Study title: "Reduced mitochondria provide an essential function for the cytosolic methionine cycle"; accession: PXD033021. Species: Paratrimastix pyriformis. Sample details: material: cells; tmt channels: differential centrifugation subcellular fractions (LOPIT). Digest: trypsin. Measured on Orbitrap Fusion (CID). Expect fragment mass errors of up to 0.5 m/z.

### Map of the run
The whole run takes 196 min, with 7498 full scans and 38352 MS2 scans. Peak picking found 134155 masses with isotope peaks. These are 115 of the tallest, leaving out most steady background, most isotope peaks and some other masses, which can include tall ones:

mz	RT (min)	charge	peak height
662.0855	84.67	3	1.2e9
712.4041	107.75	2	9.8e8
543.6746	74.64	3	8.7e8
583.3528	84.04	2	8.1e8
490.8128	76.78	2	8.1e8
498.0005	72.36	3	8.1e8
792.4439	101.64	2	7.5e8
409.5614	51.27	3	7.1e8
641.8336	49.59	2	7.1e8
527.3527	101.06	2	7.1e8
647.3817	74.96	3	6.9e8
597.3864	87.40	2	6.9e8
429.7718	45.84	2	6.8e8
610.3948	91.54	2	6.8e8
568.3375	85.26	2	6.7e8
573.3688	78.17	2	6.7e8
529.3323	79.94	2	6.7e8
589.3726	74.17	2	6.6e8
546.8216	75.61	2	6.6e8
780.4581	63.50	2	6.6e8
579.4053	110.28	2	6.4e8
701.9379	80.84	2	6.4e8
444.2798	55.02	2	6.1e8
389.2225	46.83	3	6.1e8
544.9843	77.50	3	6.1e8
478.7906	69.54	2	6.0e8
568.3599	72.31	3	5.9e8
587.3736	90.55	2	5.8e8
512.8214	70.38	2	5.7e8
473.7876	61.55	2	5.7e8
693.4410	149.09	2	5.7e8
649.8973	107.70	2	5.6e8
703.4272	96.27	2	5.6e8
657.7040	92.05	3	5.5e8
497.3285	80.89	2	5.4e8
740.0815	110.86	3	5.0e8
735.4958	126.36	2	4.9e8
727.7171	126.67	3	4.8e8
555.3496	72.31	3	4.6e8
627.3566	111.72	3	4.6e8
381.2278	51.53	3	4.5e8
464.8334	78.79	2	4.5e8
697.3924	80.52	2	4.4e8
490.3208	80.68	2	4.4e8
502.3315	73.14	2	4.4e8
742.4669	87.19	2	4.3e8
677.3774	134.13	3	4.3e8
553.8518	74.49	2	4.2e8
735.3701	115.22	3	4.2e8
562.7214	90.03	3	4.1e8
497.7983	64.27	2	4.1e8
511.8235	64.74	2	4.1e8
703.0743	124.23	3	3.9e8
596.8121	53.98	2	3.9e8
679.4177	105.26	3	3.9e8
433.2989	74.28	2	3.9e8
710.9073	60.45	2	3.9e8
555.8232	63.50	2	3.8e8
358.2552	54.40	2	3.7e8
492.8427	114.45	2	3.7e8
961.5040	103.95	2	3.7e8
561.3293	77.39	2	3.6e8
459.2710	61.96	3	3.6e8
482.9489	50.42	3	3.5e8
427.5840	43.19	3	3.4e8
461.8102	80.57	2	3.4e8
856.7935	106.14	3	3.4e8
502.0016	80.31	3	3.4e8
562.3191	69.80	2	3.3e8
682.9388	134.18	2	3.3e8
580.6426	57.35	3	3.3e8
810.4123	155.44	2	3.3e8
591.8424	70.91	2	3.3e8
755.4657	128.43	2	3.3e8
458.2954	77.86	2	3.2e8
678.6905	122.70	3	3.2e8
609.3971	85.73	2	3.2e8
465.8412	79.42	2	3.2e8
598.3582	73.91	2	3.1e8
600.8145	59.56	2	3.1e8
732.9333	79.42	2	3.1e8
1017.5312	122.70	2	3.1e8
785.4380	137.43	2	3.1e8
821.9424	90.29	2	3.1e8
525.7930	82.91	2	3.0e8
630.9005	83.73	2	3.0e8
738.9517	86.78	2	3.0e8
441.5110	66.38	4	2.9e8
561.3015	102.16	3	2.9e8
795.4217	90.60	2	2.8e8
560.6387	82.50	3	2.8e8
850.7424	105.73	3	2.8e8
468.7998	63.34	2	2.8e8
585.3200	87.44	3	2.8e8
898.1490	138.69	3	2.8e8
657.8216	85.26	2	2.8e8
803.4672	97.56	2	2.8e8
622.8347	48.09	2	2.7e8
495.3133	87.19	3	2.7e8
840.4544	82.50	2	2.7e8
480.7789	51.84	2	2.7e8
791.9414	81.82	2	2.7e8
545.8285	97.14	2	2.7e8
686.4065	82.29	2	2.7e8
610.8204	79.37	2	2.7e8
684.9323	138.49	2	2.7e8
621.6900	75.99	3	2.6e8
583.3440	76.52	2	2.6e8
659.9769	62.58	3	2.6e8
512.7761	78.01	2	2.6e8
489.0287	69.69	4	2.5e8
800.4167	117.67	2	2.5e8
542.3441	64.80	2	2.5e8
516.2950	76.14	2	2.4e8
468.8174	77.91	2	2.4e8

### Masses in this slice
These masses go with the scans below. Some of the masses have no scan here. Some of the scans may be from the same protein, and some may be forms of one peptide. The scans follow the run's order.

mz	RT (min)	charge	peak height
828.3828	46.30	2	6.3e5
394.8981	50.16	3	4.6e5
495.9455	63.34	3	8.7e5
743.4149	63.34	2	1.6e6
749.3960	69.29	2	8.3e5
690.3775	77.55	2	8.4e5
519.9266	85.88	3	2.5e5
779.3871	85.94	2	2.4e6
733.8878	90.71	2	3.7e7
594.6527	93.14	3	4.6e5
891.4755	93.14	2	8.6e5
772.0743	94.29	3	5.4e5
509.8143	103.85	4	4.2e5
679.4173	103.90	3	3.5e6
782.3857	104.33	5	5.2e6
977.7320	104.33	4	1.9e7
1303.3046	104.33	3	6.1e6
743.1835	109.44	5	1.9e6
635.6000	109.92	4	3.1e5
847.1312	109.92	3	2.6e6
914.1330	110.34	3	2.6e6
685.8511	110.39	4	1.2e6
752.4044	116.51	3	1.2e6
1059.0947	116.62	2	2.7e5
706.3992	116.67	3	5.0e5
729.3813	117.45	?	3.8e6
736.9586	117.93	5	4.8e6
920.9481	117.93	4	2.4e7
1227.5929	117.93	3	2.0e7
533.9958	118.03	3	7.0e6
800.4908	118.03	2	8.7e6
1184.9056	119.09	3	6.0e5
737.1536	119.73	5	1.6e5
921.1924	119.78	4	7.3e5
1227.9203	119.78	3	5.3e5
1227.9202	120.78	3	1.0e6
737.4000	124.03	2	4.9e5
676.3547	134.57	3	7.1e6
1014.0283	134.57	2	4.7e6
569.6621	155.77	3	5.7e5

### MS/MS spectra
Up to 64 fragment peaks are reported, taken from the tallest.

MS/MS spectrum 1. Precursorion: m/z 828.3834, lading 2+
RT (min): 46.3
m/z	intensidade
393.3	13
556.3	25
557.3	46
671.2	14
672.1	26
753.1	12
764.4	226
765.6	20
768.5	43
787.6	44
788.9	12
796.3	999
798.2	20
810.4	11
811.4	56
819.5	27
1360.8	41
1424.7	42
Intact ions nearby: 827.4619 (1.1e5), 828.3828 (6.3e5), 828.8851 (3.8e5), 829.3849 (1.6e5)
Best hit: (tmt)-AAM(ox)EM(ox)NGTEIDGR
Confidence: 0.60
From: RNA binding protein (PAPYR_1901, A0ABQ8UYD9), if the peptide is right
Fragment annotation: 1424.7 = b(11), 819.5 = precursor-H2O 2+

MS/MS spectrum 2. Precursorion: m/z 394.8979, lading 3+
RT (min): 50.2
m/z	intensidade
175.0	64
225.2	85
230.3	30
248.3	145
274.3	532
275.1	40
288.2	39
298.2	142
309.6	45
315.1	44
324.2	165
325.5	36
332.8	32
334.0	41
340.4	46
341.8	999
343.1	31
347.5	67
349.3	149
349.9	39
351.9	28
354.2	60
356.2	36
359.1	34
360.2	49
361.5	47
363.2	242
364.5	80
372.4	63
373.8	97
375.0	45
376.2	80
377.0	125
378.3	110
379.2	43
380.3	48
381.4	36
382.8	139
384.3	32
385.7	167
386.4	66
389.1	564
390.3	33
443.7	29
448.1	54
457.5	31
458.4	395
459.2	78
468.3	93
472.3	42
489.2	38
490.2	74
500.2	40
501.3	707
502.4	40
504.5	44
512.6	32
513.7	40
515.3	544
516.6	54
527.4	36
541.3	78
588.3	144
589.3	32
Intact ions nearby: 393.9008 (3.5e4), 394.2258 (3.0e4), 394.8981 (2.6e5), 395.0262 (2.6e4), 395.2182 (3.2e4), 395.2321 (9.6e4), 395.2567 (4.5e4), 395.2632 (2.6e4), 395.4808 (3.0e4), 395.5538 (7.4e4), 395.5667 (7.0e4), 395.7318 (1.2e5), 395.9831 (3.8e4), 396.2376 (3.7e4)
Best hit: (tmt)-GVDSHGIIR
Confidence: 0.90
From: Malate dehydrogenase (PAPYR_213, A0ABQ8UWY7)
Fragment annotation: 341.8 = y(6) 2+, 501.3 = b(3), 389.1 = precursor-H2O 3+, 458.4 = y(4), 363.2 = b(5) 2+, 588.3 = b(4), 298.2 = y(5) 2+, 382.8 = b(6)-H2O 2+, 459.2 = y(4) isotope, 502.4 = b(3) isotope, 288.2 = y(2), 589.3 = b(4) isotope

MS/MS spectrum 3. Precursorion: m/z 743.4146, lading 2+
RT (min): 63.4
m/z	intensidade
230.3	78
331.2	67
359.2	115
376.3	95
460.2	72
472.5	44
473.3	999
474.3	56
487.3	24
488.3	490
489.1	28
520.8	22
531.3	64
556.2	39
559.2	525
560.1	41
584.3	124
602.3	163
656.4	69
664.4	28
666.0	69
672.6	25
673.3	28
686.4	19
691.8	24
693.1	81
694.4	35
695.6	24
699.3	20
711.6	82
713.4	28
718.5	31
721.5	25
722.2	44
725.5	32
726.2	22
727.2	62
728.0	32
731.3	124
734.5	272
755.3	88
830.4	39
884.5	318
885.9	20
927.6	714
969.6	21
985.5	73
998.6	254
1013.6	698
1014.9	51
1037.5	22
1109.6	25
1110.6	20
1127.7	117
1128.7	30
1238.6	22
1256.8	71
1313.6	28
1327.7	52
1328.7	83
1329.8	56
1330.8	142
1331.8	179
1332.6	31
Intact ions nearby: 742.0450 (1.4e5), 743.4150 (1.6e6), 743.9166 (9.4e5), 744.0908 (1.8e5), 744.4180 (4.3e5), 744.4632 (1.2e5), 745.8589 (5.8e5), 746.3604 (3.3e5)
Best hit: (tmt)-EEAPVEEPK(tmt)
Confidence: 0.99
From: RNA binding protein (PAPYR_1901, A0ABQ8UYD9)
Fragment annotation: 473.3 = y(2), 927.6 = y(6), 1013.6 = b(7), 559.2 = b(3), 488.3 = b(2), 884.5 = b(6), 734.5 = precursor-H2O 2+, 998.6 = y(7), 602.3 = y(3), 584.3 = y(3)-H2O, 731.3 = y(4), 1127.7 = y(8), 359.2 = b(1), 376.3 = y(1), 755.3 = b(5), 985.5 = a(7), 460.2 = a(2), 656.4 = b(4), 331.2 = a(1), 531.3 = a(3), 474.3 = y(2) isotope, 560.1 = b(3) isotope, 1128.7 = y(8) isotope, 489.1 = b(2) isotope, 713.4 = y(4)-H2O, 1109.6 = y(8)-H2O

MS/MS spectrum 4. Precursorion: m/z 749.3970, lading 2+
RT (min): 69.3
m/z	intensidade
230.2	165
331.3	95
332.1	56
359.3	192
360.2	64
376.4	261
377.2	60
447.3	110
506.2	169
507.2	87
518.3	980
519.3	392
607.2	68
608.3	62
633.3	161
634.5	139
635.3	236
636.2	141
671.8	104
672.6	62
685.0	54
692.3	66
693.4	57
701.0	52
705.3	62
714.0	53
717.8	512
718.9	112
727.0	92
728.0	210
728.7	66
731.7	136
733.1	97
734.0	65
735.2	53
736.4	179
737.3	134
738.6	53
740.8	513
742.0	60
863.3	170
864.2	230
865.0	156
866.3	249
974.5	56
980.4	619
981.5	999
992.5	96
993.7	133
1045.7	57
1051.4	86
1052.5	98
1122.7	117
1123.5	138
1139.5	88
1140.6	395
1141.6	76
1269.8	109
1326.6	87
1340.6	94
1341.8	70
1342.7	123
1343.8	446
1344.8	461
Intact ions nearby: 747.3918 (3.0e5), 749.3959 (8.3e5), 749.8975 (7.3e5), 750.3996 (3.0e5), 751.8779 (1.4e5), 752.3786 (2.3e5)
Best hit: (tmt)-EFETEDAAK(tmt)
Confidence: 0.99
From: RNA binding protein (PAPYR_1901, A0ABQ8UYD9)
Fragment annotation: 518.3 = y(3), 980.4 = b(6), 740.8 = precursor-H2O 2+, 519.3 = y(3) isotope, 376.4 = y(1), 635.3 = b(3), 359.3 = b(1) or y(1)-NH3, 736.4 = b(4), 863.3 = y(6), 506.2 = b(2), 633.3 = y(4), 447.3 = y(2), 992.5 = y(7), 331.3 = a(1), 1139.5 = y(8), 1051.4 = b(7), 607.2 = a(3), 377.2 = y(1) isotope, 974.5 = y(7)-H2O

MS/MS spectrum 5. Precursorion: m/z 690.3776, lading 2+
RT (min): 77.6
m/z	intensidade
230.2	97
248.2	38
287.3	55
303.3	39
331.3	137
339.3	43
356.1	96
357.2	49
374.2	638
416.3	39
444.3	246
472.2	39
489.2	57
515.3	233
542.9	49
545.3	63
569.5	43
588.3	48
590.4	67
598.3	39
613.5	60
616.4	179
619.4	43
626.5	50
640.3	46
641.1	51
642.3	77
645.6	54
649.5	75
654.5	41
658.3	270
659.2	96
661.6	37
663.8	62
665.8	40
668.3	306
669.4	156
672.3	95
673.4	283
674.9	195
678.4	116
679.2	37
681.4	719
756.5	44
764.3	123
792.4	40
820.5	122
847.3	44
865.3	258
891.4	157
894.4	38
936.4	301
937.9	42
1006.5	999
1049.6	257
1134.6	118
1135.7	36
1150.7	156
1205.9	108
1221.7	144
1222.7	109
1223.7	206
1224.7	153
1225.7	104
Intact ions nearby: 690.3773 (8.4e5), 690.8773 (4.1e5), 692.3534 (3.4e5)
Best hit: (tmt)-TLATGFADQAR
Confidence: 0.99
From: RidA family protein (PAPYR_7862, A0ABQ8UC34)
Fragment annotation: 1006.5 = b(8), 681.4 = precursor-H2O 2+, 374.2 = y(3), 936.4 = y(9), 673.4 = b(5), 865.3 = y(8), 1049.6 = y(10), 444.3 = b(2), 515.3 = b(3), 616.4 = b(4), 891.4 = b(7), 331.3 = b(1), 764.3 = y(7), 820.5 = b(6), 1134.6 = b(9), 356.1 = y(3)-H2O, 489.2 = y(4), 588.3 = a(4), 303.3 = a(1), 598.3 = b(4)-H2O, 472.2 = y(4)-NH3, 416.3 = a(2), 1135.7 = b(9) isotope

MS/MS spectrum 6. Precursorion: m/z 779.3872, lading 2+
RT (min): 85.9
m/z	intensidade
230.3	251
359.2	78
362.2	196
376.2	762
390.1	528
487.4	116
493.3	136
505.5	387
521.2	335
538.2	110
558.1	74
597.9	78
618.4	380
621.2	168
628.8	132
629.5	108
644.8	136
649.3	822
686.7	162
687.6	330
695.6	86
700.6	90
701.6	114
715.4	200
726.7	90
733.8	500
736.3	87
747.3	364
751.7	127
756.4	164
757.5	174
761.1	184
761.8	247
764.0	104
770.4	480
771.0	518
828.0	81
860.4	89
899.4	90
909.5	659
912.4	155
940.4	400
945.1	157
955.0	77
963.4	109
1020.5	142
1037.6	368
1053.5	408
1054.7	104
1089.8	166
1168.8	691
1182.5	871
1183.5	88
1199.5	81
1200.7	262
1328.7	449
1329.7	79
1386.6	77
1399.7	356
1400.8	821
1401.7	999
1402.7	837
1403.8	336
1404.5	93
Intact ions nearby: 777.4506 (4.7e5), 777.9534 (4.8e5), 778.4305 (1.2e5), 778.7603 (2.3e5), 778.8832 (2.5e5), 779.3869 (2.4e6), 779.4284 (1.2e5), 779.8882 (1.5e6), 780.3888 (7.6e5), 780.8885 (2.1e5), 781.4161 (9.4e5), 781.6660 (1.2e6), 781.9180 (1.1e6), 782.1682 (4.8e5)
Best hit: (tmt)-C(cam)MQMC(cam)IEK(tmt)
Confidence: 0.99
From: Malate dehydrogenase (PAPYR_213, A0ABQ8UWY7)
Fragment annotation: 1182.5 = b(7), 649.3 = b(3), 376.2 = y(1), 909.5 = y(5), 390.1 = b(1) or y(4) 2+, 770.4 = precursor-H2O 2+, 1053.5 = b(6), 940.4 = b(5), 505.5 = y(2), 618.4 = y(3), 1037.6 = y(6), 521.2 = b(2), 362.2 = a(1), 621.2 = a(3), 912.4 = a(5), 1020.5 = y(6)-NH3, 493.3 = a(2), 487.4 = y(2)-H2O, 1054.7 = b(6) isotope, 1183.5 = b(7) isotope, 359.2 = y(1)-NH3

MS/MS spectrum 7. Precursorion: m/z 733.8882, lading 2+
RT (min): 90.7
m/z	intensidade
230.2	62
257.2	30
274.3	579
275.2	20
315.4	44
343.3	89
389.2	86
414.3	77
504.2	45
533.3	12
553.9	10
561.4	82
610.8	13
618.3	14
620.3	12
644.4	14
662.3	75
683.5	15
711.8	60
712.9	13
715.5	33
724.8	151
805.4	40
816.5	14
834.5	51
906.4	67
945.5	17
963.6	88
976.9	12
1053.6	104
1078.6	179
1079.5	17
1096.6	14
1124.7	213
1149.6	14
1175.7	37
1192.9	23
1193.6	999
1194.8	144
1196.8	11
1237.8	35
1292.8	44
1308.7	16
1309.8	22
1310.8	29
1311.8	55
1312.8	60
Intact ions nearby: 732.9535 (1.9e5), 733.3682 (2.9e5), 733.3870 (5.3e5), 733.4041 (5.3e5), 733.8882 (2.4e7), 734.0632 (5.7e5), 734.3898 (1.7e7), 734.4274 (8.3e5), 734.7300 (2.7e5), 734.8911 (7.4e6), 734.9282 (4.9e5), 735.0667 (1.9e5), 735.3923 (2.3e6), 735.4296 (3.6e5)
Best hit: (tmt)-IAFTATEDDVR
Confidence: 0.99
From: RNA binding protein (PAPYR_1901, A0ABQ8UYD9)
Fragment annotation: 1193.6 = b(9), 274.3 = y(2), 1124.7 = y(10), 1078.6 = b(8), 724.8 = precursor-H2O 2+, 1194.8 = b(9) isotope, 1053.6 = y(9), 343.3 = b(1), 963.6 = b(7), 389.2 = y(3), 561.4 = b(3), 414.3 = b(2), 662.3 = b(4), 906.4 = y(8), 834.5 = b(6), 504.2 = y(4), 315.4 = a(1), 1292.8 = b(10), 805.4 = y(7), 715.5 = b(5)-H2O, 257.2 = y(2)-NH3, 945.5 = b(7)-H2O, 1079.5 = b(8) isotope, 816.5 = b(6)-H2O, 644.4 = b(4)-H2O

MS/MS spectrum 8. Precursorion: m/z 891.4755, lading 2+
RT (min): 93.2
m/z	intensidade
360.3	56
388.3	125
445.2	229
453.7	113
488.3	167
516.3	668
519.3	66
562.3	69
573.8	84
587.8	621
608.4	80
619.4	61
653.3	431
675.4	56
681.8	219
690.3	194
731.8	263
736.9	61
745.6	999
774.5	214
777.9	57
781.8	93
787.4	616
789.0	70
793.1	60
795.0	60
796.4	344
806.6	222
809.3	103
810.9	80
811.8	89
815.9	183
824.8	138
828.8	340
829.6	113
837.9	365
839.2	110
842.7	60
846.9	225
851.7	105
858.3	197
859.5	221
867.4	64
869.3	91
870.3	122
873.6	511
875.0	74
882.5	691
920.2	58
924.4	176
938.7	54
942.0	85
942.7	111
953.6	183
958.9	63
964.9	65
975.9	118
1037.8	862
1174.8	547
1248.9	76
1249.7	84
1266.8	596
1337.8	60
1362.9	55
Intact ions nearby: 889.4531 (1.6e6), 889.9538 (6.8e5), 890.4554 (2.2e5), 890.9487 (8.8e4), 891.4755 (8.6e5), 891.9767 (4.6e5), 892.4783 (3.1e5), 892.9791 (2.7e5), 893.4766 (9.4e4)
Best hit: (tmt)-SAGAPPTLLHMGQTTA
Confidence: 0.99
From: Uncharacterized protein (PAPYR_6925, A0ABQ8UGQ5)
Fragment annotation: 745.6 = y(7), 1037.8 = b(9), 882.5 = precursor-H2O 2+, 516.3 = b(4), 1266.8 = y(12), 1174.8 = b(10), 653.3 = b(11) 2+, 796.4 = b(14) 2+, 445.2 = b(3), 858.3 = y(8), 924.4 = b(8), 488.3 = a(4), 388.3 = b(2), 1249.7 = y(12)-NH3, 608.4 = y(6), 1337.8 = y(13), 360.3 = a(2), 1362.9 = b(12)

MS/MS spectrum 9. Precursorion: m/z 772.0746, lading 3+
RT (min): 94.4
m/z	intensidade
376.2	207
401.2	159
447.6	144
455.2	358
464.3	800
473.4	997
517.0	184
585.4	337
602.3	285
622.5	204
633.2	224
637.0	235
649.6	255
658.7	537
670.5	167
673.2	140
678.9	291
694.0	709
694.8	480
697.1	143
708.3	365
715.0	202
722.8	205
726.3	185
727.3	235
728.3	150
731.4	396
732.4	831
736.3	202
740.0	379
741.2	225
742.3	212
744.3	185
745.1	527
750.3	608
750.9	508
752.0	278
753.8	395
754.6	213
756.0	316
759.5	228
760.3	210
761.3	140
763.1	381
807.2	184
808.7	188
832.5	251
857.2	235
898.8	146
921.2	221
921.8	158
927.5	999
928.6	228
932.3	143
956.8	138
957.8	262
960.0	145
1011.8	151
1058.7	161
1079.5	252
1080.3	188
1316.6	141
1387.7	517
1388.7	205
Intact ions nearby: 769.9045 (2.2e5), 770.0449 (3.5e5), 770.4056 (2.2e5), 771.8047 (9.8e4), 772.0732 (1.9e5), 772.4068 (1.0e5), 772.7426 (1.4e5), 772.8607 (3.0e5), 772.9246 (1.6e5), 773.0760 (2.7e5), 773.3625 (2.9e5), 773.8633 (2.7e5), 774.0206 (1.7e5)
Against scan 3, the neutral mass is about 828.39 Da heavier. The peaks in common include scan 3's y(1), y(2), y(3), y(4) and y(6). Moved by the same mass: scan 3's b(2) to 1316.6 (b(10) here), b(3) to 1387.7 (b(11) here).
Best hit: (tmt)-EVVEEAATEEAPVEEPK(tmt)
Confidence: 0.99
From: RNA binding protein (PAPYR_1901, A0ABQ8UYD9)
Fragment annotation: 927.5 = y(6), 473.4 = y(2), 464.3 = y(6) 2+, 750.3 = y(12) 2+, 658.7 = b(10) 2+, 1387.7 = b(11), 731.4 = y(4), 455.2 = y(2)-H2O, 585.4 = b(9)-H2O 2+ or y(3)-NH3, 602.3 = y(3), 857.2 = b(14) 2+, 928.6 = y(6) isotope, 376.2 = y(1), 1388.7 = b(11) isotope, 715.0 = y(11) 2+, 670.5 = y(10)-H2O 2+, 1058.7 = b(8), 1316.6 = b(10)

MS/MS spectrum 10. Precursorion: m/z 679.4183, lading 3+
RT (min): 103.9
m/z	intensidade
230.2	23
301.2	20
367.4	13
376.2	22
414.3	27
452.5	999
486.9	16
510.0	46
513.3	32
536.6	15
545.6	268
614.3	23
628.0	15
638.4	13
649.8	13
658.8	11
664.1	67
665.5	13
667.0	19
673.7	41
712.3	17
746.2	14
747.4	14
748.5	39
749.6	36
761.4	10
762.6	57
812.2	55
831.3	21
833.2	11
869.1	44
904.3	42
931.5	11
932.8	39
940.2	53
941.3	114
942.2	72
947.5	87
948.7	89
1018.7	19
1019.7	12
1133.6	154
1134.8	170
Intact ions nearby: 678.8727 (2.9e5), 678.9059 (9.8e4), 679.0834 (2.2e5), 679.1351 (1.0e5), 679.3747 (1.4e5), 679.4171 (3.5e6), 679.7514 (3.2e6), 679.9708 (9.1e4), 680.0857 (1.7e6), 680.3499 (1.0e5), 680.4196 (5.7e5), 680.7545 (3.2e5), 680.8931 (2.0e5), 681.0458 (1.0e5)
Best hit: (tmt)-AIVTFADADGLK(tmt)K(tmt)
Confidence: 0.99
From: RNA binding protein (PAPYR_1901, A0ABQ8UYD9)
Fragment annotation: 452.5 = y(4) 2+, 545.6 = y(6) 2+, 1133.6 = b(9), 947.5 = b(7), 762.6 = y(10) 2+, 812.2 = y(11) 2+, 673.7 = precursor-H2O 3+, 513.3 = b(3), 414.3 = b(2), 614.3 = b(4), 376.2 = y(1), 761.4 = b(5)

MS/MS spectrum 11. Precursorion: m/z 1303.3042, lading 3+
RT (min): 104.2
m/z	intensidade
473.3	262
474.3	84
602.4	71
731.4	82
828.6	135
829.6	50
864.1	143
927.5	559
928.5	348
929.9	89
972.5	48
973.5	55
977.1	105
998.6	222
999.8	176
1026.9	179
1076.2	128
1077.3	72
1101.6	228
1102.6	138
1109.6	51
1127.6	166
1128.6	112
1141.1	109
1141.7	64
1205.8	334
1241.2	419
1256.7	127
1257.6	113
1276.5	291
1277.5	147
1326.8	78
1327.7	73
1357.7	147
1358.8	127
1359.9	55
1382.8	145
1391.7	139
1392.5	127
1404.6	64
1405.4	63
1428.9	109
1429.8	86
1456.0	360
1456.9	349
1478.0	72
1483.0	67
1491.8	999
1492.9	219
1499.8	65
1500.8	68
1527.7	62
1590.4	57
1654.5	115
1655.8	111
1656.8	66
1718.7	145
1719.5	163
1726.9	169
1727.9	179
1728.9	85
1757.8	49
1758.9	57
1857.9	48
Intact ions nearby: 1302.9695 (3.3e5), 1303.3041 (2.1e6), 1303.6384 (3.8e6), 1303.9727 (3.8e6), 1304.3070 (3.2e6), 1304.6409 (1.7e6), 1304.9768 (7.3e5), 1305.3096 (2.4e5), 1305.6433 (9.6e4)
Compared with scan 9, the neutral mass is about 1593.69 Da heavier. Shared peaks include scan 9's y(2), y(3), y(4) and y(6).
Best hit: (tmt)-ARQEEEEPQAEEAPEVVEEAATEEAPVEEPK(tmt)
Confidence: 0.99
From: RNA binding protein (PAPYR_1901, A0ABQ8UYD9)
Fragment annotation: 927.5 = y(6), 1456.0 = b(24) 2+, 928.5 = y(6) isotope, 1276.5 = b(21) 2+, 473.3 = y(2), 1101.6 = b(7), 998.6 = y(7), 1026.9 = b(16) 2+, 1127.6 = y(8), 1357.7 = y(10), 1718.7 = b(29) 2+, 864.1 = b(13) 2+, 1102.6 = b(7) isotope, 828.6 = b(12) 2+, 1076.2 = b(17) 2+, 1256.7 = y(9), 1358.8 = y(10) isotope, 1257.6 = y(9) isotope, 1128.6 = y(8) isotope, 1428.9 = y(11), 977.1 = b(15) 2+, 1429.8 = y(11) isotope, 474.3 = y(2) isotope, 731.4 = y(4), 602.4 = y(3), 1500.8 = y(12) isotope, 1499.8 = y(12), 1109.6 = y(8)-H2O, 972.5 = b(6)

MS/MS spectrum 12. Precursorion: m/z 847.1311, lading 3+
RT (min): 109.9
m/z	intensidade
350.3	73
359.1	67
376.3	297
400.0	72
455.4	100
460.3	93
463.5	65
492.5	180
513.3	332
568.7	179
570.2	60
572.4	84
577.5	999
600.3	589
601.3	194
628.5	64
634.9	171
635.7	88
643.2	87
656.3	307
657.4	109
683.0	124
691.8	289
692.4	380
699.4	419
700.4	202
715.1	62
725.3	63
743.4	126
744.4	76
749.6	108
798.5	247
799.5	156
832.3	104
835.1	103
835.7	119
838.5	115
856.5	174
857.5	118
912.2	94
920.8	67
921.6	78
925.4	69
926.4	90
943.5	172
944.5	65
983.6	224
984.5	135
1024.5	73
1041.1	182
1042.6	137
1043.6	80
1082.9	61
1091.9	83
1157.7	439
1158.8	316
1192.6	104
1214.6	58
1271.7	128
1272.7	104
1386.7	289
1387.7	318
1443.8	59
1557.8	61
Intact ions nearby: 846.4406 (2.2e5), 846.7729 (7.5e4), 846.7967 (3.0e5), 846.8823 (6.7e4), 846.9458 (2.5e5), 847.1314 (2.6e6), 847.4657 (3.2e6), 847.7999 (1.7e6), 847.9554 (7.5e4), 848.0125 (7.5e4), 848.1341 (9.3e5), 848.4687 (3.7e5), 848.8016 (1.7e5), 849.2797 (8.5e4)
Best hit: (tmt)-ETPVSLSVDGGN(deam)GLGQVVSHK(tmt)
Confidence: 0.98
From: Malate dehydrogenase (PAPYR_213, A0ABQ8UWY7)
Fragment annotation: 577.5 = y(9) 2+, 600.3 = y(3), 1157.7 = b(9), 699.4 = y(4), 513.3 = y(2), 1158.8 = b(9) isotope, 656.3 = b(4), 376.3 = y(1), 691.8 = y(12) 2+, 1386.7 = b(12), 798.5 = y(5), 983.6 = y(7), 700.4 = y(4) isotope, 601.3 = y(3) isotope, 492.5 = y(7) 2+, 856.5 = b(6), 943.5 = b(7), 634.9 = y(10) 2+, 799.5 = y(5) isotope, 1042.6 = b(8), 984.5 = y(7) isotope, 1271.7 = b(11), 743.4 = b(5), 683.0 = y(12)-H2O 2+, 857.5 = b(6) isotope, 838.5 = b(6)-H2O, 657.4 = b(4) isotope, 749.6 = y(13) 2+, 1272.7 = b(11) isotope, 912.2 = b(17)-H2O 2+, 460.3 = b(2), 1043.6 = b(8) isotope, 744.4 = b(5) isotope, 1024.5 = b(8)-H2O, 350.3 = y(4) 2+, 400.0 = y(5) 2+, 920.8 = b(17) 2+, 359.1 = b(1), 944.5 = b(7) isotope, 725.3 = b(5)-H2O, 1443.8 = b(13), 1214.6 = b(10)

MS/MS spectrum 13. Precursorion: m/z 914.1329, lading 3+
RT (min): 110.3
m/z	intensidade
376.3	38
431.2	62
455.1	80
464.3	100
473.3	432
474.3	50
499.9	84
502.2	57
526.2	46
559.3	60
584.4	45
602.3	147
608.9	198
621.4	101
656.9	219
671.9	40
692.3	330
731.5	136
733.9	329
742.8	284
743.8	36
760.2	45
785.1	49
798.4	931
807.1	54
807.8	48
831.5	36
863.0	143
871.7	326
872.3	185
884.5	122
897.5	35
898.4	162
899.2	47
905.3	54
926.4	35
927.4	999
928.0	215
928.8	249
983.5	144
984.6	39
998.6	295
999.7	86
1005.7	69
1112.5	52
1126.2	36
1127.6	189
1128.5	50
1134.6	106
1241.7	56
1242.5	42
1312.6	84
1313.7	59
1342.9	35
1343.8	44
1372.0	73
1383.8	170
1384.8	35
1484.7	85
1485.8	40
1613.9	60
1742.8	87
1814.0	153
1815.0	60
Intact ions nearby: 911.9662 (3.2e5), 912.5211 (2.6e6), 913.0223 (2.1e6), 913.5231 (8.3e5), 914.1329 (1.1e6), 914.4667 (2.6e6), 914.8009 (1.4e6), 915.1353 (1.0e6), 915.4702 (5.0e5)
Relative to scan 9, the neutral mass is about 426.17 Da heavier. Recurring here: that scan's y(1), y(2), y(3), y(4), y(6) and y(6) 2+. Moved by the same mass, divided by the ion's charge: that scan's b(8) to 1484.7 (b(12) here), b(10) to 1742.8 (b(14) here), b(10) 2+ to 871.7 (b(14) 2+ here), b(11) to 1814.0 (b(15) here).
Best hit: (tmt)-EEAPEVVEEAATEEAPVEEPK(tmt)
Confidence: 0.99
From: RNA binding protein (PAPYR_1901, A0ABQ8UYD9)
Fragment annotation: 927.4 = y(6), 798.4 = b(13)-H2O 2+, 473.3 = y(2), 692.3 = b(11) 2+, 733.9 = b(12)-H2O 2+, 871.7 = b(14) 2+, 998.6 = y(7), 742.8 = b(12) 2+, 928.8 = y(15) 2+, 656.9 = b(10) 2+, 1127.6 = y(8), 1383.8 = b(11), 898.4 = b(15)-H2O 2+, 1814.0 = b(15), 602.3 = y(3), 983.5 = b(7), 863.0 = b(14)-H2O 2+, 731.5 = y(4), 884.5 = b(6), 1134.6 = b(19) 2+, 621.4 = b(9) 2+, 464.3 = y(6) 2+, 1742.8 = b(14), 999.7 = y(7) isotope, 1484.7 = b(12), 499.9 = y(7) 2+, 1312.6 = b(10), 1005.7 = b(17) 2+, 559.3 = b(3), 1815.0 = b(15) isotope, 1613.9 = b(13), 1313.7 = b(10) isotope, 1241.7 = b(9), 1112.5 = b(8), 1128.5 = y(8) isotope, 474.3 = y(2) isotope, 584.4 = y(3)-H2O, 1242.5 = b(9) isotope, 1485.8 = b(12) isotope, 984.6 = b(7) isotope, 376.3 = y(1), 1384.8 = b(11) isotope

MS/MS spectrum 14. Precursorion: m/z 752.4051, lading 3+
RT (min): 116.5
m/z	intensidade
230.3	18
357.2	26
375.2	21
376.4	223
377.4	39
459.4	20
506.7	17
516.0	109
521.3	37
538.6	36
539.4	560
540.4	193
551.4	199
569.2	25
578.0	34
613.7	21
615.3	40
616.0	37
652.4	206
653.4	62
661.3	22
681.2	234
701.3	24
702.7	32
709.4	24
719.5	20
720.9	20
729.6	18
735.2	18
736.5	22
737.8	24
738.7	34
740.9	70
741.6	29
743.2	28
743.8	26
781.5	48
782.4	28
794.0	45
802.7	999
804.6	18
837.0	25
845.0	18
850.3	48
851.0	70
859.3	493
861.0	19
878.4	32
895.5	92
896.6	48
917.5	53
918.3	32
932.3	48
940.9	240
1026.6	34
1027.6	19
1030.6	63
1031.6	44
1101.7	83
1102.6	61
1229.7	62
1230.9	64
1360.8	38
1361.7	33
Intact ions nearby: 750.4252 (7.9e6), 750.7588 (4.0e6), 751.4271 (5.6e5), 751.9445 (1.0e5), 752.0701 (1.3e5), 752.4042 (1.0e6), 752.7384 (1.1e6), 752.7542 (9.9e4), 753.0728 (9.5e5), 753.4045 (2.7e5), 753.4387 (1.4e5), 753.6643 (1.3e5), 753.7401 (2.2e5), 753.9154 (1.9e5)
Best hit: (tmt)-LTEQTDLAQMNEIYK(tmt)
Confidence: 0.99
From: RidA family protein (PAPYR_7862, A0ABQ8UC34)
Fragment annotation: 802.7 = b(12) 2+, 539.4 = y(2), 859.3 = b(13) 2+, 940.9 = b(14) 2+, 681.2 = b(10) 2+, 376.4 = y(1), 652.4 = y(3), 551.4 = b(8) 2+, 540.4 = y(2) isotope, 516.0 = b(7) 2+, 895.5 = y(5), 1101.7 = b(8), 1030.6 = b(7), 653.4 = y(3) isotope, 1229.7 = b(9), 1102.6 = b(8) isotope, 917.5 = b(6), 896.6 = y(5) isotope, 781.5 = y(4), 1031.6 = b(7) isotope, 615.3 = b(9) 2+, 377.4 = y(1) isotope, 1360.8 = b(10), 521.3 = y(2)-H2O, 578.0 = y(7) 2+, 1026.6 = y(6), 1361.7 = b(10) isotope, 918.3 = b(6) isotope, 782.4 = y(4) isotope, 1027.6 = y(6) isotope

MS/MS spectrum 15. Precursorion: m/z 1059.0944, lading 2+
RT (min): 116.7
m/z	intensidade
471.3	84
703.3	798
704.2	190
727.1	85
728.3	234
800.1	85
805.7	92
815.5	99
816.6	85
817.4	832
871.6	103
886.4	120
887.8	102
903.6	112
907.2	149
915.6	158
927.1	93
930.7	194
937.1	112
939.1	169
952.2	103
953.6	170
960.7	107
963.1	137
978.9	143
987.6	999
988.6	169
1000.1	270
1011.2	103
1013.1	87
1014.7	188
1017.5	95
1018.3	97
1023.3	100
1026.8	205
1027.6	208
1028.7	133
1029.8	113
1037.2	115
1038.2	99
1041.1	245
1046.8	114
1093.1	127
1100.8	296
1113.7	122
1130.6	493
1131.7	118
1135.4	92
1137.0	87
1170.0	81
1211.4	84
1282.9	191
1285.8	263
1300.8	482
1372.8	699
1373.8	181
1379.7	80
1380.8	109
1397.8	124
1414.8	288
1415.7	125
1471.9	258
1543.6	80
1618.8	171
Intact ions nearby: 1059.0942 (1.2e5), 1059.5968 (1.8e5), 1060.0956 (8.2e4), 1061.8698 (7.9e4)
Best hit: IGNTLFVSGQIGINPETK(tmt)
Confidence: 0.99
From: RidA family protein (PAPYR_7862, A0ABQ8UC34)
Fragment annotation: 987.6 = y(7), 817.4 = y(5), 703.3 = y(4), 1372.8 = y(11), 1130.6 = b(11), 1300.8 = b(13), 1100.8 = y(8), 1414.8 = b(14), 1285.8 = y(10), 1471.9 = y(12), 728.3 = b(7)-NH3, 930.7 = y(6), 1282.9 = b(13)-H2O, 704.2 = y(4) isotope, 1373.8 = y(11) isotope, 1618.8 = y(13), 988.6 = y(7) isotope, 1415.7 = b(14) isotope, 1397.8 = b(14)-NH3, 1113.7 = b(11)-NH3, 1131.7 = b(11) isotope, 815.5 = b(8)-NH3, 1017.5 = b(10), 471.3 = a(5)

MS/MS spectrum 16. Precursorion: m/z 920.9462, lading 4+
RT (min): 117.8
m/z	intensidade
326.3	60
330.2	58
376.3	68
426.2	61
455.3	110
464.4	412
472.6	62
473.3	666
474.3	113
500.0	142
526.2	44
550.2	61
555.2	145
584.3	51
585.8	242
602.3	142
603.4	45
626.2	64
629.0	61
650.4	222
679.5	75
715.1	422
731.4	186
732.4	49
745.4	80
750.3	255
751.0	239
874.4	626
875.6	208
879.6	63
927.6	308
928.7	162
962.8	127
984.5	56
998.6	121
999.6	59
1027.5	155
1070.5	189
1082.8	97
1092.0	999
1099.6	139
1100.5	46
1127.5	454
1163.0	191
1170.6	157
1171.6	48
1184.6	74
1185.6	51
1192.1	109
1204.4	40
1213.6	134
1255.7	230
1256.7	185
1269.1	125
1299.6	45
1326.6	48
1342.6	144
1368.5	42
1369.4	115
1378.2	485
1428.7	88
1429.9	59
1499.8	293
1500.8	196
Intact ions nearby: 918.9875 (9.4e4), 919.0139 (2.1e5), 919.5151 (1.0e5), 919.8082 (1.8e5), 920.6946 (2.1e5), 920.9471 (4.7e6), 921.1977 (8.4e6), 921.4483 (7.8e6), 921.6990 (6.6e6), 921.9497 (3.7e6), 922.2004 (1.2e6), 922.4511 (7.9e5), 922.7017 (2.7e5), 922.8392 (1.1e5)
Against scan 11, this peptide measures about 227.14 Da lighter. The peaks in common include scan 11's y(2), y(3), y(4), y(6) and y(7). Moved by the same mass, divided by the ion's charge: scan 11's b(6) to 745.4 (b(4) here), b(7) to 874.4 (b(5) here), b(17) 2+ to 962.8 (b(15) 2+ here), b(21) 2+ to 1163.0 (b(19) 2+ here).
Best hit: (tmt)-QEEEEPQAEEAPEVVEEAATEEAPVEEPK(tmt)
Confidence: 0.99
From: RNA binding protein (PAPYR_1901, A0ABQ8UYD9)
Fragment annotation: 1092.0 = y(18) 2+ or b(17) 2+, 473.3 = y(2), 874.4 = b(5), 715.1 = y(11) 2+ or b(10) 2+, 464.4 = y(6) 2+, 927.6 = y(6), 1499.8 = y(12) or b(11), 585.8 = b(8) 2+, 650.4 = b(9) 2+, 1163.0 = b(19) 2+, 731.4 = y(4), 928.7 = y(6) isotope, 1170.6 = b(8), 602.3 = y(3), 500.0 = y(7) 2+, 1099.6 = b(7), 962.8 = b(15) 2+, 998.6 = y(7), 474.3 = y(2) isotope, 455.3 = y(2)-H2O, 1428.7 = y(11) or b(10), 745.4 = b(4), 679.5 = y(10) 2+, 376.3 = y(1), 879.6 = y(14) 2+, 629.0 = y(9) 2+, 999.6 = y(7) isotope, 330.2 = a(1), 584.3 = y(3)-H2O, 732.4 = y(4) isotope, 1171.6 = b(8) isotope, 1100.5 = b(7) isotope, 603.4 = y(3) isotope, 1299.6 = b(9), 1368.5 = b(23)-H2O 2+

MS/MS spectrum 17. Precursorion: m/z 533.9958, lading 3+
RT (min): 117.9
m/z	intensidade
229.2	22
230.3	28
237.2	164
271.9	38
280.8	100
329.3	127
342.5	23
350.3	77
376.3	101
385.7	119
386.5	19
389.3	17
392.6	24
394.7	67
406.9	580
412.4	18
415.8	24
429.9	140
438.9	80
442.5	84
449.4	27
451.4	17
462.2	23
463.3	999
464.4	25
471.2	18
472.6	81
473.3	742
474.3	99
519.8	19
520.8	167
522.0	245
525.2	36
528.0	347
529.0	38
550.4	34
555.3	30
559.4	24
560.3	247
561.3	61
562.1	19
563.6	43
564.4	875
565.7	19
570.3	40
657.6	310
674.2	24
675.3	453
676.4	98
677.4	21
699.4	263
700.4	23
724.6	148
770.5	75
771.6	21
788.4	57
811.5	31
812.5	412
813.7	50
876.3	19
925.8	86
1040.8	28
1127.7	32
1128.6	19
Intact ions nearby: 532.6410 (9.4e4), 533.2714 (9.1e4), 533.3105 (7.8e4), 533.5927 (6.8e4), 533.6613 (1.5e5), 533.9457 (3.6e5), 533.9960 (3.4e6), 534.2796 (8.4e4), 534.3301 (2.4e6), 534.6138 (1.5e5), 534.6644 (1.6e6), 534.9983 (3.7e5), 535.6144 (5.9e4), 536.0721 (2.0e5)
Best hit: (tmt)-LVQELIDSPK(tmt)
Confidence: 0.99
From: Malate dehydrogenase (PAPYR_213, A0ABQ8UWY7)
Fragment annotation: 463.3 = b(6) 2+, 564.4 = b(8) 2+, 473.3 = y(2), 406.9 = b(5) 2+, 675.3 = y(4), 812.5 = b(5), 528.0 = precursor-H2O 3+, 699.4 = b(4), 560.3 = y(3), 520.8 = b(7) 2+, 237.2 = y(2) 2+, 385.7 = y(5)-H2O 2+, 376.3 = y(1), 280.8 = y(3) 2+, 474.3 = y(2) isotope, 676.4 = y(4) isotope, 925.8 = b(6), 442.5 = b(2) or y(6)-H2O 2+, 770.5 = y(5)-H2O, 394.7 = y(5) 2+, 561.3 = y(3) isotope, 788.4 = y(5), 813.7 = b(5) isotope, 570.3 = b(3), 1127.7 = b(8), 1040.8 = b(7), 700.4 = b(4) isotope, 771.6 = y(5)-H2O isotope, 1128.6 = b(8) isotope

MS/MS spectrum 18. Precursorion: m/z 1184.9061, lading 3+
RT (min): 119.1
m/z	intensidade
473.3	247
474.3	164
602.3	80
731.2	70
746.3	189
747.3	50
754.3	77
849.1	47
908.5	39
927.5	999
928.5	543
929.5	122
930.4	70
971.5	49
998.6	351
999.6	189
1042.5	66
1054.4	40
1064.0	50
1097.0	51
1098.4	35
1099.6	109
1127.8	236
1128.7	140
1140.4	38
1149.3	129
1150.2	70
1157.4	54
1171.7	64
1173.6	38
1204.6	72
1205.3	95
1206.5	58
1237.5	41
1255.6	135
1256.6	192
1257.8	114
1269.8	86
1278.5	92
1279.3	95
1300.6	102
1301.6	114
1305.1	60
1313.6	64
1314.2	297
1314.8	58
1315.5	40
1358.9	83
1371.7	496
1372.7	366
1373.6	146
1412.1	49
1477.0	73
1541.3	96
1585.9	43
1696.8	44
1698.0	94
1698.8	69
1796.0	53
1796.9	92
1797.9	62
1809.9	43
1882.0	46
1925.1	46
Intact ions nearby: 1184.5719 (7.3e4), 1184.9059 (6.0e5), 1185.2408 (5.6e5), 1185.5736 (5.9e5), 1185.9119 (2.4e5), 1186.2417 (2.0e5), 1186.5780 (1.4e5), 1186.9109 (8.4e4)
Compared with scan 16, this peptide measures about 128.06 Da lighter. The peaks in common include scan 16's y(2), y(3), y(6) and y(7). Moved by the same mass: that scan's b(5) to 746.3 (b(4) here), b(7) to 971.5 (b(6) here), b(8) to 1042.5 (b(7) here), b(9) to 1171.7 (b(8) here).
Best hit: (tmt)-EEEEPQAEEAPEVVEEAATEEAPVEEPK(tmt)
Confidence: 0.99
From: RNA binding protein (PAPYR_1901, A0ABQ8UYD9)
Fragment annotation: 927.5 = y(6), 928.5 = y(6) isotope, 1371.7 = b(10), 1372.7 = b(10) isotope, 998.6 = y(7), 473.3 = y(2), 1256.6 = y(9) or y(21) 2+, 746.3 = b(4), 999.6 = y(7) isotope, 1149.3 = b(19) 2+, 1300.6 = b(9), 1278.5 = b(21) 2+, 602.3 = y(3), 1204.6 = b(20)-H2O 2+, 1042.5 = b(7), 1171.7 = b(8), 1313.6 = b(22) 2+, 1796.0 = b(14), 747.3 = b(4) isotope, 1412.1 = b(24) 2+, 971.5 = b(6), 1696.8 = b(13)

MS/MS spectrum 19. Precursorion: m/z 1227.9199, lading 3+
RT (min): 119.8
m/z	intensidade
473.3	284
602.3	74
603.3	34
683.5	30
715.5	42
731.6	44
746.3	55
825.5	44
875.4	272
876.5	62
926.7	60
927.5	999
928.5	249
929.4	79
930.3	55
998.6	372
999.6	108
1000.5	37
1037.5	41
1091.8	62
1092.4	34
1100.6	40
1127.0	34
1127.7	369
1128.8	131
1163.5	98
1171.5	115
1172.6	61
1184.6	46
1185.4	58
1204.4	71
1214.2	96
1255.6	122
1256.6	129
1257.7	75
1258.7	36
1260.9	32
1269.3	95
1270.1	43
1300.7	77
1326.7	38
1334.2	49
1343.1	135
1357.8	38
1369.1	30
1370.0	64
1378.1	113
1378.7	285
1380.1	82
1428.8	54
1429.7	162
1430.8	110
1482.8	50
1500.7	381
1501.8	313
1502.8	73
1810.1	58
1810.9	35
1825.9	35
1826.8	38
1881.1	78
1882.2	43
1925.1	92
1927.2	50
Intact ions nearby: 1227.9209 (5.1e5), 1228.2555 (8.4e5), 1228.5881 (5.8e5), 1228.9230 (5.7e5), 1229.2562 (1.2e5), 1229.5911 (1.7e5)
Compared with scan 16, the neutral mass is about 0.98 Da heavier. Recurring here: that scan's y(2), y(3), y(4), y(6) and y(7).
Best hit: (tmt)-Q(deam)EEEEPQAEEAPEVVEEAATEEAPVEEPK(tmt)
Confidence: 0.95
From: RNA binding protein (PAPYR_1901, A0ABQ8UYD9)
Fragment annotation: 927.5 = y(6), 1500.7 = b(11), 998.6 = y(7), 1127.7 = y(8) or b(18) 2+, 1501.8 = b(11) isotope, 473.3 = y(2), 875.4 = b(5), 928.5 = y(6) isotope, 1429.7 = b(10), 1256.6 = y(9), 1171.5 = b(8), 1378.1 = b(23) 2+, 1430.8 = b(10) isotope, 999.6 = y(7) isotope, 1163.5 = b(19) 2+, 1269.3 = b(21)-H2O 2+, 1925.1 = b(15), 1300.7 = b(9), 1257.7 = y(9) isotope, 602.3 = y(3), 1091.8 = y(18) 2+, 876.5 = b(5) isotope, 1172.6 = b(8) isotope, 746.3 = b(4), 1428.8 = y(11), 731.6 = y(4), 1100.6 = b(7), 1826.8 = b(14) isotope, 1357.8 = y(10), 1825.9 = b(14), 1127.0 = y(19) 2+, 603.3 = y(3) isotope, 1369.1 = b(23)-H2O 2+

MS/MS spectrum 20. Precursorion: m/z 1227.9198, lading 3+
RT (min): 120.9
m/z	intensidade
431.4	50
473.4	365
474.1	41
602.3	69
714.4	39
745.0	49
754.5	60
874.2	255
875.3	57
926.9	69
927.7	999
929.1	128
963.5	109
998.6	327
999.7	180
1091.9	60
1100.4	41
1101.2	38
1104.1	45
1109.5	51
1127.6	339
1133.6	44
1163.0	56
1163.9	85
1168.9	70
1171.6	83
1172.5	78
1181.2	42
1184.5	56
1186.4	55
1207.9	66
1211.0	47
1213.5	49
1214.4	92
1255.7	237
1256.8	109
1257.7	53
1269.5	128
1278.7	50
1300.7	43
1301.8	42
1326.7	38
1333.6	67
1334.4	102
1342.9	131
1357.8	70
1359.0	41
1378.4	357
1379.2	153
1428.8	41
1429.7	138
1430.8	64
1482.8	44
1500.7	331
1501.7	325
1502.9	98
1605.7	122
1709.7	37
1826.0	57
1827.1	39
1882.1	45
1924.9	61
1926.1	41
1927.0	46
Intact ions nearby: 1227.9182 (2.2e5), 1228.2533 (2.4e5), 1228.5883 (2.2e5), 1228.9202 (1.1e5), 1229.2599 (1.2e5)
The same precursor as scan 19. A modification may sit on another residue here, which would move the fragments between the two sites. Recurring here: scan 19's b(23) 2+, y(2), y(6), y(7), y(9), y(10), y(11) and y(18) 2+.
Best hit: (tmt)-QEEEEPQ(deam)AEEAPEVVEEAATEEAPVEEPK(tmt)
Confidence: 0.60
Close rivals: (tmt)-Q(deam)EEEEPQAEEAPEVVEEAATEEAPVEEPK(tmt) (0.35)
From: RNA binding protein (PAPYR_1901, A0ABQ8UYD9)
Fragment annotation under the best match: 927.7 = y(6), 473.4 = y(2), 1378.4 = b(23) 2+, 1127.6 = y(8) or b(18) 2+, 1500.7 = b(11), 998.6 = y(7), 1501.7 = b(11) isotope, 999.7 = y(7) isotope, 1429.7 = b(10), 1342.9 = b(22) 2+, 929.1 = y(15) 2+, 1269.5 = b(21)-H2O 2+ or b(21)-NH3 2+, 1256.8 = y(9), 1171.6 = b(8), 1357.8 = y(10), 1430.8 = b(10) isotope, 1924.9 = b(15), 1091.9 = y(18) 2+, 1257.7 = y(9) isotope, 1213.5 = b(20) 2+, 1300.7 = b(9), 1301.8 = b(9) isotope, 1926.1 = b(15) isotope, 1428.8 = y(11), 1359.0 = y(10) isotope, 1709.7 = b(13)-NH3

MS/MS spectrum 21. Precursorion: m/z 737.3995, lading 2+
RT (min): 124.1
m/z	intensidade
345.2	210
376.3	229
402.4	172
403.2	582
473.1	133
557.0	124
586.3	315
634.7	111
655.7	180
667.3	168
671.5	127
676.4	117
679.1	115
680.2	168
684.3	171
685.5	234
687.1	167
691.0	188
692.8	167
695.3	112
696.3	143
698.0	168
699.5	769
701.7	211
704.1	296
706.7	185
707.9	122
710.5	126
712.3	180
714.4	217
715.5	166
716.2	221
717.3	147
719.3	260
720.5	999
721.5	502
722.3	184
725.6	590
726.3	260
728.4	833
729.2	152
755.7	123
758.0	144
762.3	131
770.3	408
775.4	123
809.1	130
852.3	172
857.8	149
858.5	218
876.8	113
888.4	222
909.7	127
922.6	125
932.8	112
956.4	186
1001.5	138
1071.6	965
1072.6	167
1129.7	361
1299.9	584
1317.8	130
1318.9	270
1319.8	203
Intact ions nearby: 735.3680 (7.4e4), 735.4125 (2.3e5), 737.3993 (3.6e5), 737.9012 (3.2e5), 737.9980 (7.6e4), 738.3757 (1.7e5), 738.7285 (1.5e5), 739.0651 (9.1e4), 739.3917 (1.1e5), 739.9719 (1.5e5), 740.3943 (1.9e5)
Best hit: (tmt)-DGALLAWDLDR
Confidence: 0.99
From: Transcriptional activator SPT8 (PAPYR_10158, A0ABQ8UAD5)
Fragment annotation: 1071.6 = b(8), 728.4 = precursor-H2O 2+, 699.5 = b(5), 1299.9 = b(10), 403.2 = y(3), 770.3 = b(6), 1129.7 = y(10), 586.3 = b(4), 888.4 = y(7), 345.2 = b(1), 956.4 = b(7), 402.4 = b(2), 1001.5 = y(8), 473.1 = b(3), 775.4 = y(6)

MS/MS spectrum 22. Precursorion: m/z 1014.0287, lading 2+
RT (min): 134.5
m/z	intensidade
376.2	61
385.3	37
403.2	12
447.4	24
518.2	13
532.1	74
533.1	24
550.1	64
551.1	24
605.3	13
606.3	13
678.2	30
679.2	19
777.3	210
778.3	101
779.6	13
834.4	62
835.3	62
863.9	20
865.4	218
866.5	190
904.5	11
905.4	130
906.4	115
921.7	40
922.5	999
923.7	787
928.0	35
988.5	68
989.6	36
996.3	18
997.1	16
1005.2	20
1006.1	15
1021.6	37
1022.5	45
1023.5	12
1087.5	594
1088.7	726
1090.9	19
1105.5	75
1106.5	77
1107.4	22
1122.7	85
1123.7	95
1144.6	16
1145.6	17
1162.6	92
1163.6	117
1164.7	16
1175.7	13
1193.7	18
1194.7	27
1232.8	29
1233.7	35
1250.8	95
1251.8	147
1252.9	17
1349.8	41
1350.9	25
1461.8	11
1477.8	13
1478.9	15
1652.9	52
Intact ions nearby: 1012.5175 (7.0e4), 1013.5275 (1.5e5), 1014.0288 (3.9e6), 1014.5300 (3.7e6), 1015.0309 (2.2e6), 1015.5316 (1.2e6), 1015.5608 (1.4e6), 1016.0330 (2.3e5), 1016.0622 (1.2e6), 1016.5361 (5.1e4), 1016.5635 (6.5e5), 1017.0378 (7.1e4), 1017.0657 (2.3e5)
Best hit: (ac)-MQTFQVGATVGPYSAAK(tmt)
Confidence: 0.99
From: RidA family protein (PAPYR_7862, A0ABQ8UC34)
Fragment annotation: 922.5 = y(7), 1087.5 = b(10)-H2O, 865.4 = y(6), 777.3 = b(6), 905.4 = b(8), 778.3 = b(6) isotope, 1250.8 = y(11), 1162.6 = b(11), 1122.7 = y(9), 1105.5 = b(10), 532.1 = b(4)-H2O, 988.5 = b(9)-H2O, 550.1 = b(4), 834.4 = b(7), 376.2 = y(1), 1349.8 = y(12), 385.3 = b(3)-H2O, 1021.6 = y(8), 1233.7 = y(11)-NH3, 928.0 = y(16) 2+, 678.2 = b(5), 1232.8 = y(11)-H2O, 1350.9 = y(12) isotope, 447.4 = y(2), 551.1 = b(4) isotope, 863.9 = y(15) 2+, 1005.2 = precursor-H2O 2+

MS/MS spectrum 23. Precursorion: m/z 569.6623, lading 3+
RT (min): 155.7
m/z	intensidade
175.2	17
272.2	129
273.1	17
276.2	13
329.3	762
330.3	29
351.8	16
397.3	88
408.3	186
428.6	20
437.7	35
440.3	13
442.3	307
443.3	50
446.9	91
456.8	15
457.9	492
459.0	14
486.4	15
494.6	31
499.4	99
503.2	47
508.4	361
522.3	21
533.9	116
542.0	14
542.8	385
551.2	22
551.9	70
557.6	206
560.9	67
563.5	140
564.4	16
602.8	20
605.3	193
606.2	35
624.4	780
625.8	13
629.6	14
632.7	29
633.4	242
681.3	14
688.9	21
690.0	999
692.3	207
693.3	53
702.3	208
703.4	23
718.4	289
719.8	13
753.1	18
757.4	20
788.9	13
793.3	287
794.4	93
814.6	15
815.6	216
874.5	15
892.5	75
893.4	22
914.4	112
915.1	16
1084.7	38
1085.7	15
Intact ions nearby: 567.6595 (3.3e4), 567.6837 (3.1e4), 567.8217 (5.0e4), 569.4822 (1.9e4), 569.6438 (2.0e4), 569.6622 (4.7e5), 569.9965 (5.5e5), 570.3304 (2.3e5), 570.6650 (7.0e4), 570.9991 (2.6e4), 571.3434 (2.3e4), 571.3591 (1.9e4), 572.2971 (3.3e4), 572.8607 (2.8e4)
Best hit: (tmt)-VEK(tmt)SISDVESR
Confidence: 0.35
From: Uncharacterized protein (PAPYR_1208, A0ABQ8USD5), if the peptide is right
Fragment annotation: 690.0 = y(10) 2+, 329.3 = b(1), 542.8 = b(6)-H2O 2+, 508.4 = b(5) 2+, 815.6 = b(3), 692.3 = y(6), 605.3 = y(5), 408.3 = b(3) 2+, 499.4 = b(5)-H2O 2+, 446.9 = y(8) 2+, 892.5 = y(8), 551.9 = b(6) 2+, 693.3 = y(6) isotope, 1084.7 = b(6)-H2O, 437.7 = y(8)-H2O 2+, 606.2 = y(5) isotope, 893.4 = y(8) isotope, 1085.7 = b(6)-H2O isotope

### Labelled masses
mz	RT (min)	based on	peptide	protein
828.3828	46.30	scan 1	(tmt)-AAM(ox)EM(ox)NGTEIDGR (uncertain)	RNA binding protein (A0ABQ8UYD9), if the peptide is right
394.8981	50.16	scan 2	(tmt)-GVDSHGIIR	Malate dehydrogenase (A0ABQ8UWY7)
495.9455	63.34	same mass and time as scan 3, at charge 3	(tmt)-EEAPVEEPK(tmt)	RNA binding protein (A0ABQ8UYD9)
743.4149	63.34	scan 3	(tmt)-EEAPVEEPK(tmt)	RNA binding protein (A0ABQ8UYD9)
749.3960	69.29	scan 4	(tmt)-EFETEDAAK(tmt)	RNA binding protein (A0ABQ8UYD9)
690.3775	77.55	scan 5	(tmt)-TLATGFADQAR	RidA family protein (A0ABQ8UC34)
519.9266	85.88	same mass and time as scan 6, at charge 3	(tmt)-C(cam)MQMC(cam)IEK(tmt)	Malate dehydrogenase (A0ABQ8UWY7)
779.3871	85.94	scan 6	(tmt)-C(cam)MQMC(cam)IEK(tmt)	Malate dehydrogenase (A0ABQ8UWY7)
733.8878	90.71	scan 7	(tmt)-IAFTATEDDVR	RNA binding protein (A0ABQ8UYD9)
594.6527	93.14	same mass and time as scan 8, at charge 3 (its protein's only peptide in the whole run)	(tmt)-SAGAPPTLLHMGQTTA	Uncharacterized protein (A0ABQ8UGQ5) (rests on one peptide)
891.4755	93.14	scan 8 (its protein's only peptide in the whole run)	(tmt)-SAGAPPTLLHMGQTTA	Uncharacterized protein (A0ABQ8UGQ5) (rests on one peptide)
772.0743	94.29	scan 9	(tmt)-EVVEEAATEEAPVEEPK(tmt)	RNA binding protein (A0ABQ8UYD9)
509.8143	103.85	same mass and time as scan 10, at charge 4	(tmt)-AIVTFADADGLK(tmt)K(tmt)	RNA binding protein (A0ABQ8UYD9)
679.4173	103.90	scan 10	(tmt)-AIVTFADADGLK(tmt)K(tmt)	RNA binding protein (A0ABQ8UYD9)
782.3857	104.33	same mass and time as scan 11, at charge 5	(tmt)-ARQEEEEPQAEEAPEVVEEAATEEAPVEEPK(tmt)	RNA binding protein (A0ABQ8UYD9)
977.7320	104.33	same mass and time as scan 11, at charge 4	(tmt)-ARQEEEEPQAEEAPEVVEEAATEEAPVEEPK(tmt)	RNA binding protein (A0ABQ8UYD9)
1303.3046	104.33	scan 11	(tmt)-ARQEEEEPQAEEAPEVVEEAATEEAPVEEPK(tmt)	RNA binding protein (A0ABQ8UYD9)
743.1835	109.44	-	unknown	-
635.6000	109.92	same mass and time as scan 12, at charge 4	(tmt)-ETPVSLSVDGGN(deam)GLGQVVSHK(tmt)	Malate dehydrogenase (A0ABQ8UWY7)
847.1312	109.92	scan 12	(tmt)-ETPVSLSVDGGN(deam)GLGQVVSHK(tmt)	Malate dehydrogenase (A0ABQ8UWY7)
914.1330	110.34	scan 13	(tmt)-EEAPEVVEEAATEEAPVEEPK(tmt)	RNA binding protein (A0ABQ8UYD9)
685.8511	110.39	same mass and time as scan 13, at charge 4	(tmt)-EEAPEVVEEAATEEAPVEEPK(tmt)	RNA binding protein (A0ABQ8UYD9)
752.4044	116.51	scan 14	(tmt)-LTEQTDLAQMNEIYK(tmt)	RidA family protein (A0ABQ8UC34)
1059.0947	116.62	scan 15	IGNTLFVSGQIGINPETK(tmt)	RidA family protein (A0ABQ8UC34)
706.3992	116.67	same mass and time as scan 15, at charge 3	IGNTLFVSGQIGINPETK(tmt)	RidA family protein (A0ABQ8UC34)
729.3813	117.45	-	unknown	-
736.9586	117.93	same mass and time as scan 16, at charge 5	(tmt)-QEEEEPQAEEAPEVVEEAATEEAPVEEPK(tmt)	RNA binding protein (A0ABQ8UYD9)
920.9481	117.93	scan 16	(tmt)-QEEEEPQAEEAPEVVEEAATEEAPVEEPK(tmt)	RNA binding protein (A0ABQ8UYD9)
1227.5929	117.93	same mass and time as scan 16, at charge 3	(tmt)-QEEEEPQAEEAPEVVEEAATEEAPVEEPK(tmt)	RNA binding protein (A0ABQ8UYD9)
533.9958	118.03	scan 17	(tmt)-LVQELIDSPK(tmt)	Malate dehydrogenase (A0ABQ8UWY7)
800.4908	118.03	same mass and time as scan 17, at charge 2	(tmt)-LVQELIDSPK(tmt)	Malate dehydrogenase (A0ABQ8UWY7)
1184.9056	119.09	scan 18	(tmt)-EEEEPQAEEAPEVVEEAATEEAPVEEPK(tmt)	RNA binding protein (A0ABQ8UYD9)
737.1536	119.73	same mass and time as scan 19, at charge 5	(tmt)-Q(deam)EEEEPQAEEAPEVVEEAATEEAPVEEPK(tmt)	RNA binding protein (A0ABQ8UYD9)
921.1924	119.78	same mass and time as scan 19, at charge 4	(tmt)-Q(deam)EEEEPQAEEAPEVVEEAATEEAPVEEPK(tmt)	RNA binding protein (A0ABQ8UYD9)
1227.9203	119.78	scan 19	(tmt)-Q(deam)EEEEPQAEEAPEVVEEAATEEAPVEEPK(tmt)	RNA binding protein (A0ABQ8UYD9)
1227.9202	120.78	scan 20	(tmt)-QEEEEPQ(deam)AEEAPEVVEEAATEEAPVEEPK(tmt) (site uncertain)	RNA binding protein (A0ABQ8UYD9)
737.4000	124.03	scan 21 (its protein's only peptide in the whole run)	(tmt)-DGALLAWDLDR	Transcriptional activator SPT8 (A0ABQ8UAD5) (rests on one peptide)
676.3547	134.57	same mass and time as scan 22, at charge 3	(ac)-MQTFQVGATVGPYSAAK(tmt)	RidA family protein (A0ABQ8UC34)
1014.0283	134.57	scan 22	(ac)-MQTFQVGATVGPYSAAK(tmt)	RidA family protein (A0ABQ8UC34)
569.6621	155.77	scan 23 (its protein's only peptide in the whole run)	(tmt)-VEK(tmt)SISDVESR (only a guess)	Uncharacterized protein (A0ABQ8USD5), if the peptide is right (rests on one peptide)

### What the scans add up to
- Scans 2, 6, 12 and 17: 4 peptides of Malate dehydrogenase (PAPYR_213, A0ABQ8UWY7). These scans cover residues 757-765, 790-818 and 1012-1021 of its 1080 residues.
- Scans 3, 4, 7, 9, 10, 11, 13, 16, 18, 19 and 20: 9 peptides of RNA binding protein (PAPYR_1901, A0ABQ8UYD9). These scans cover residues 17-47, 119-129, 148-160 and 241-249 of its 358 residues. Scan 1 may belong here too.
- Scans 5, 14, 15 and 22: 4 peptides of RidA family protein (PAPYR_7862, A0ABQ8UC34). These scans cover residues 1-17, 19-47 and 74-88 of its 121 residues.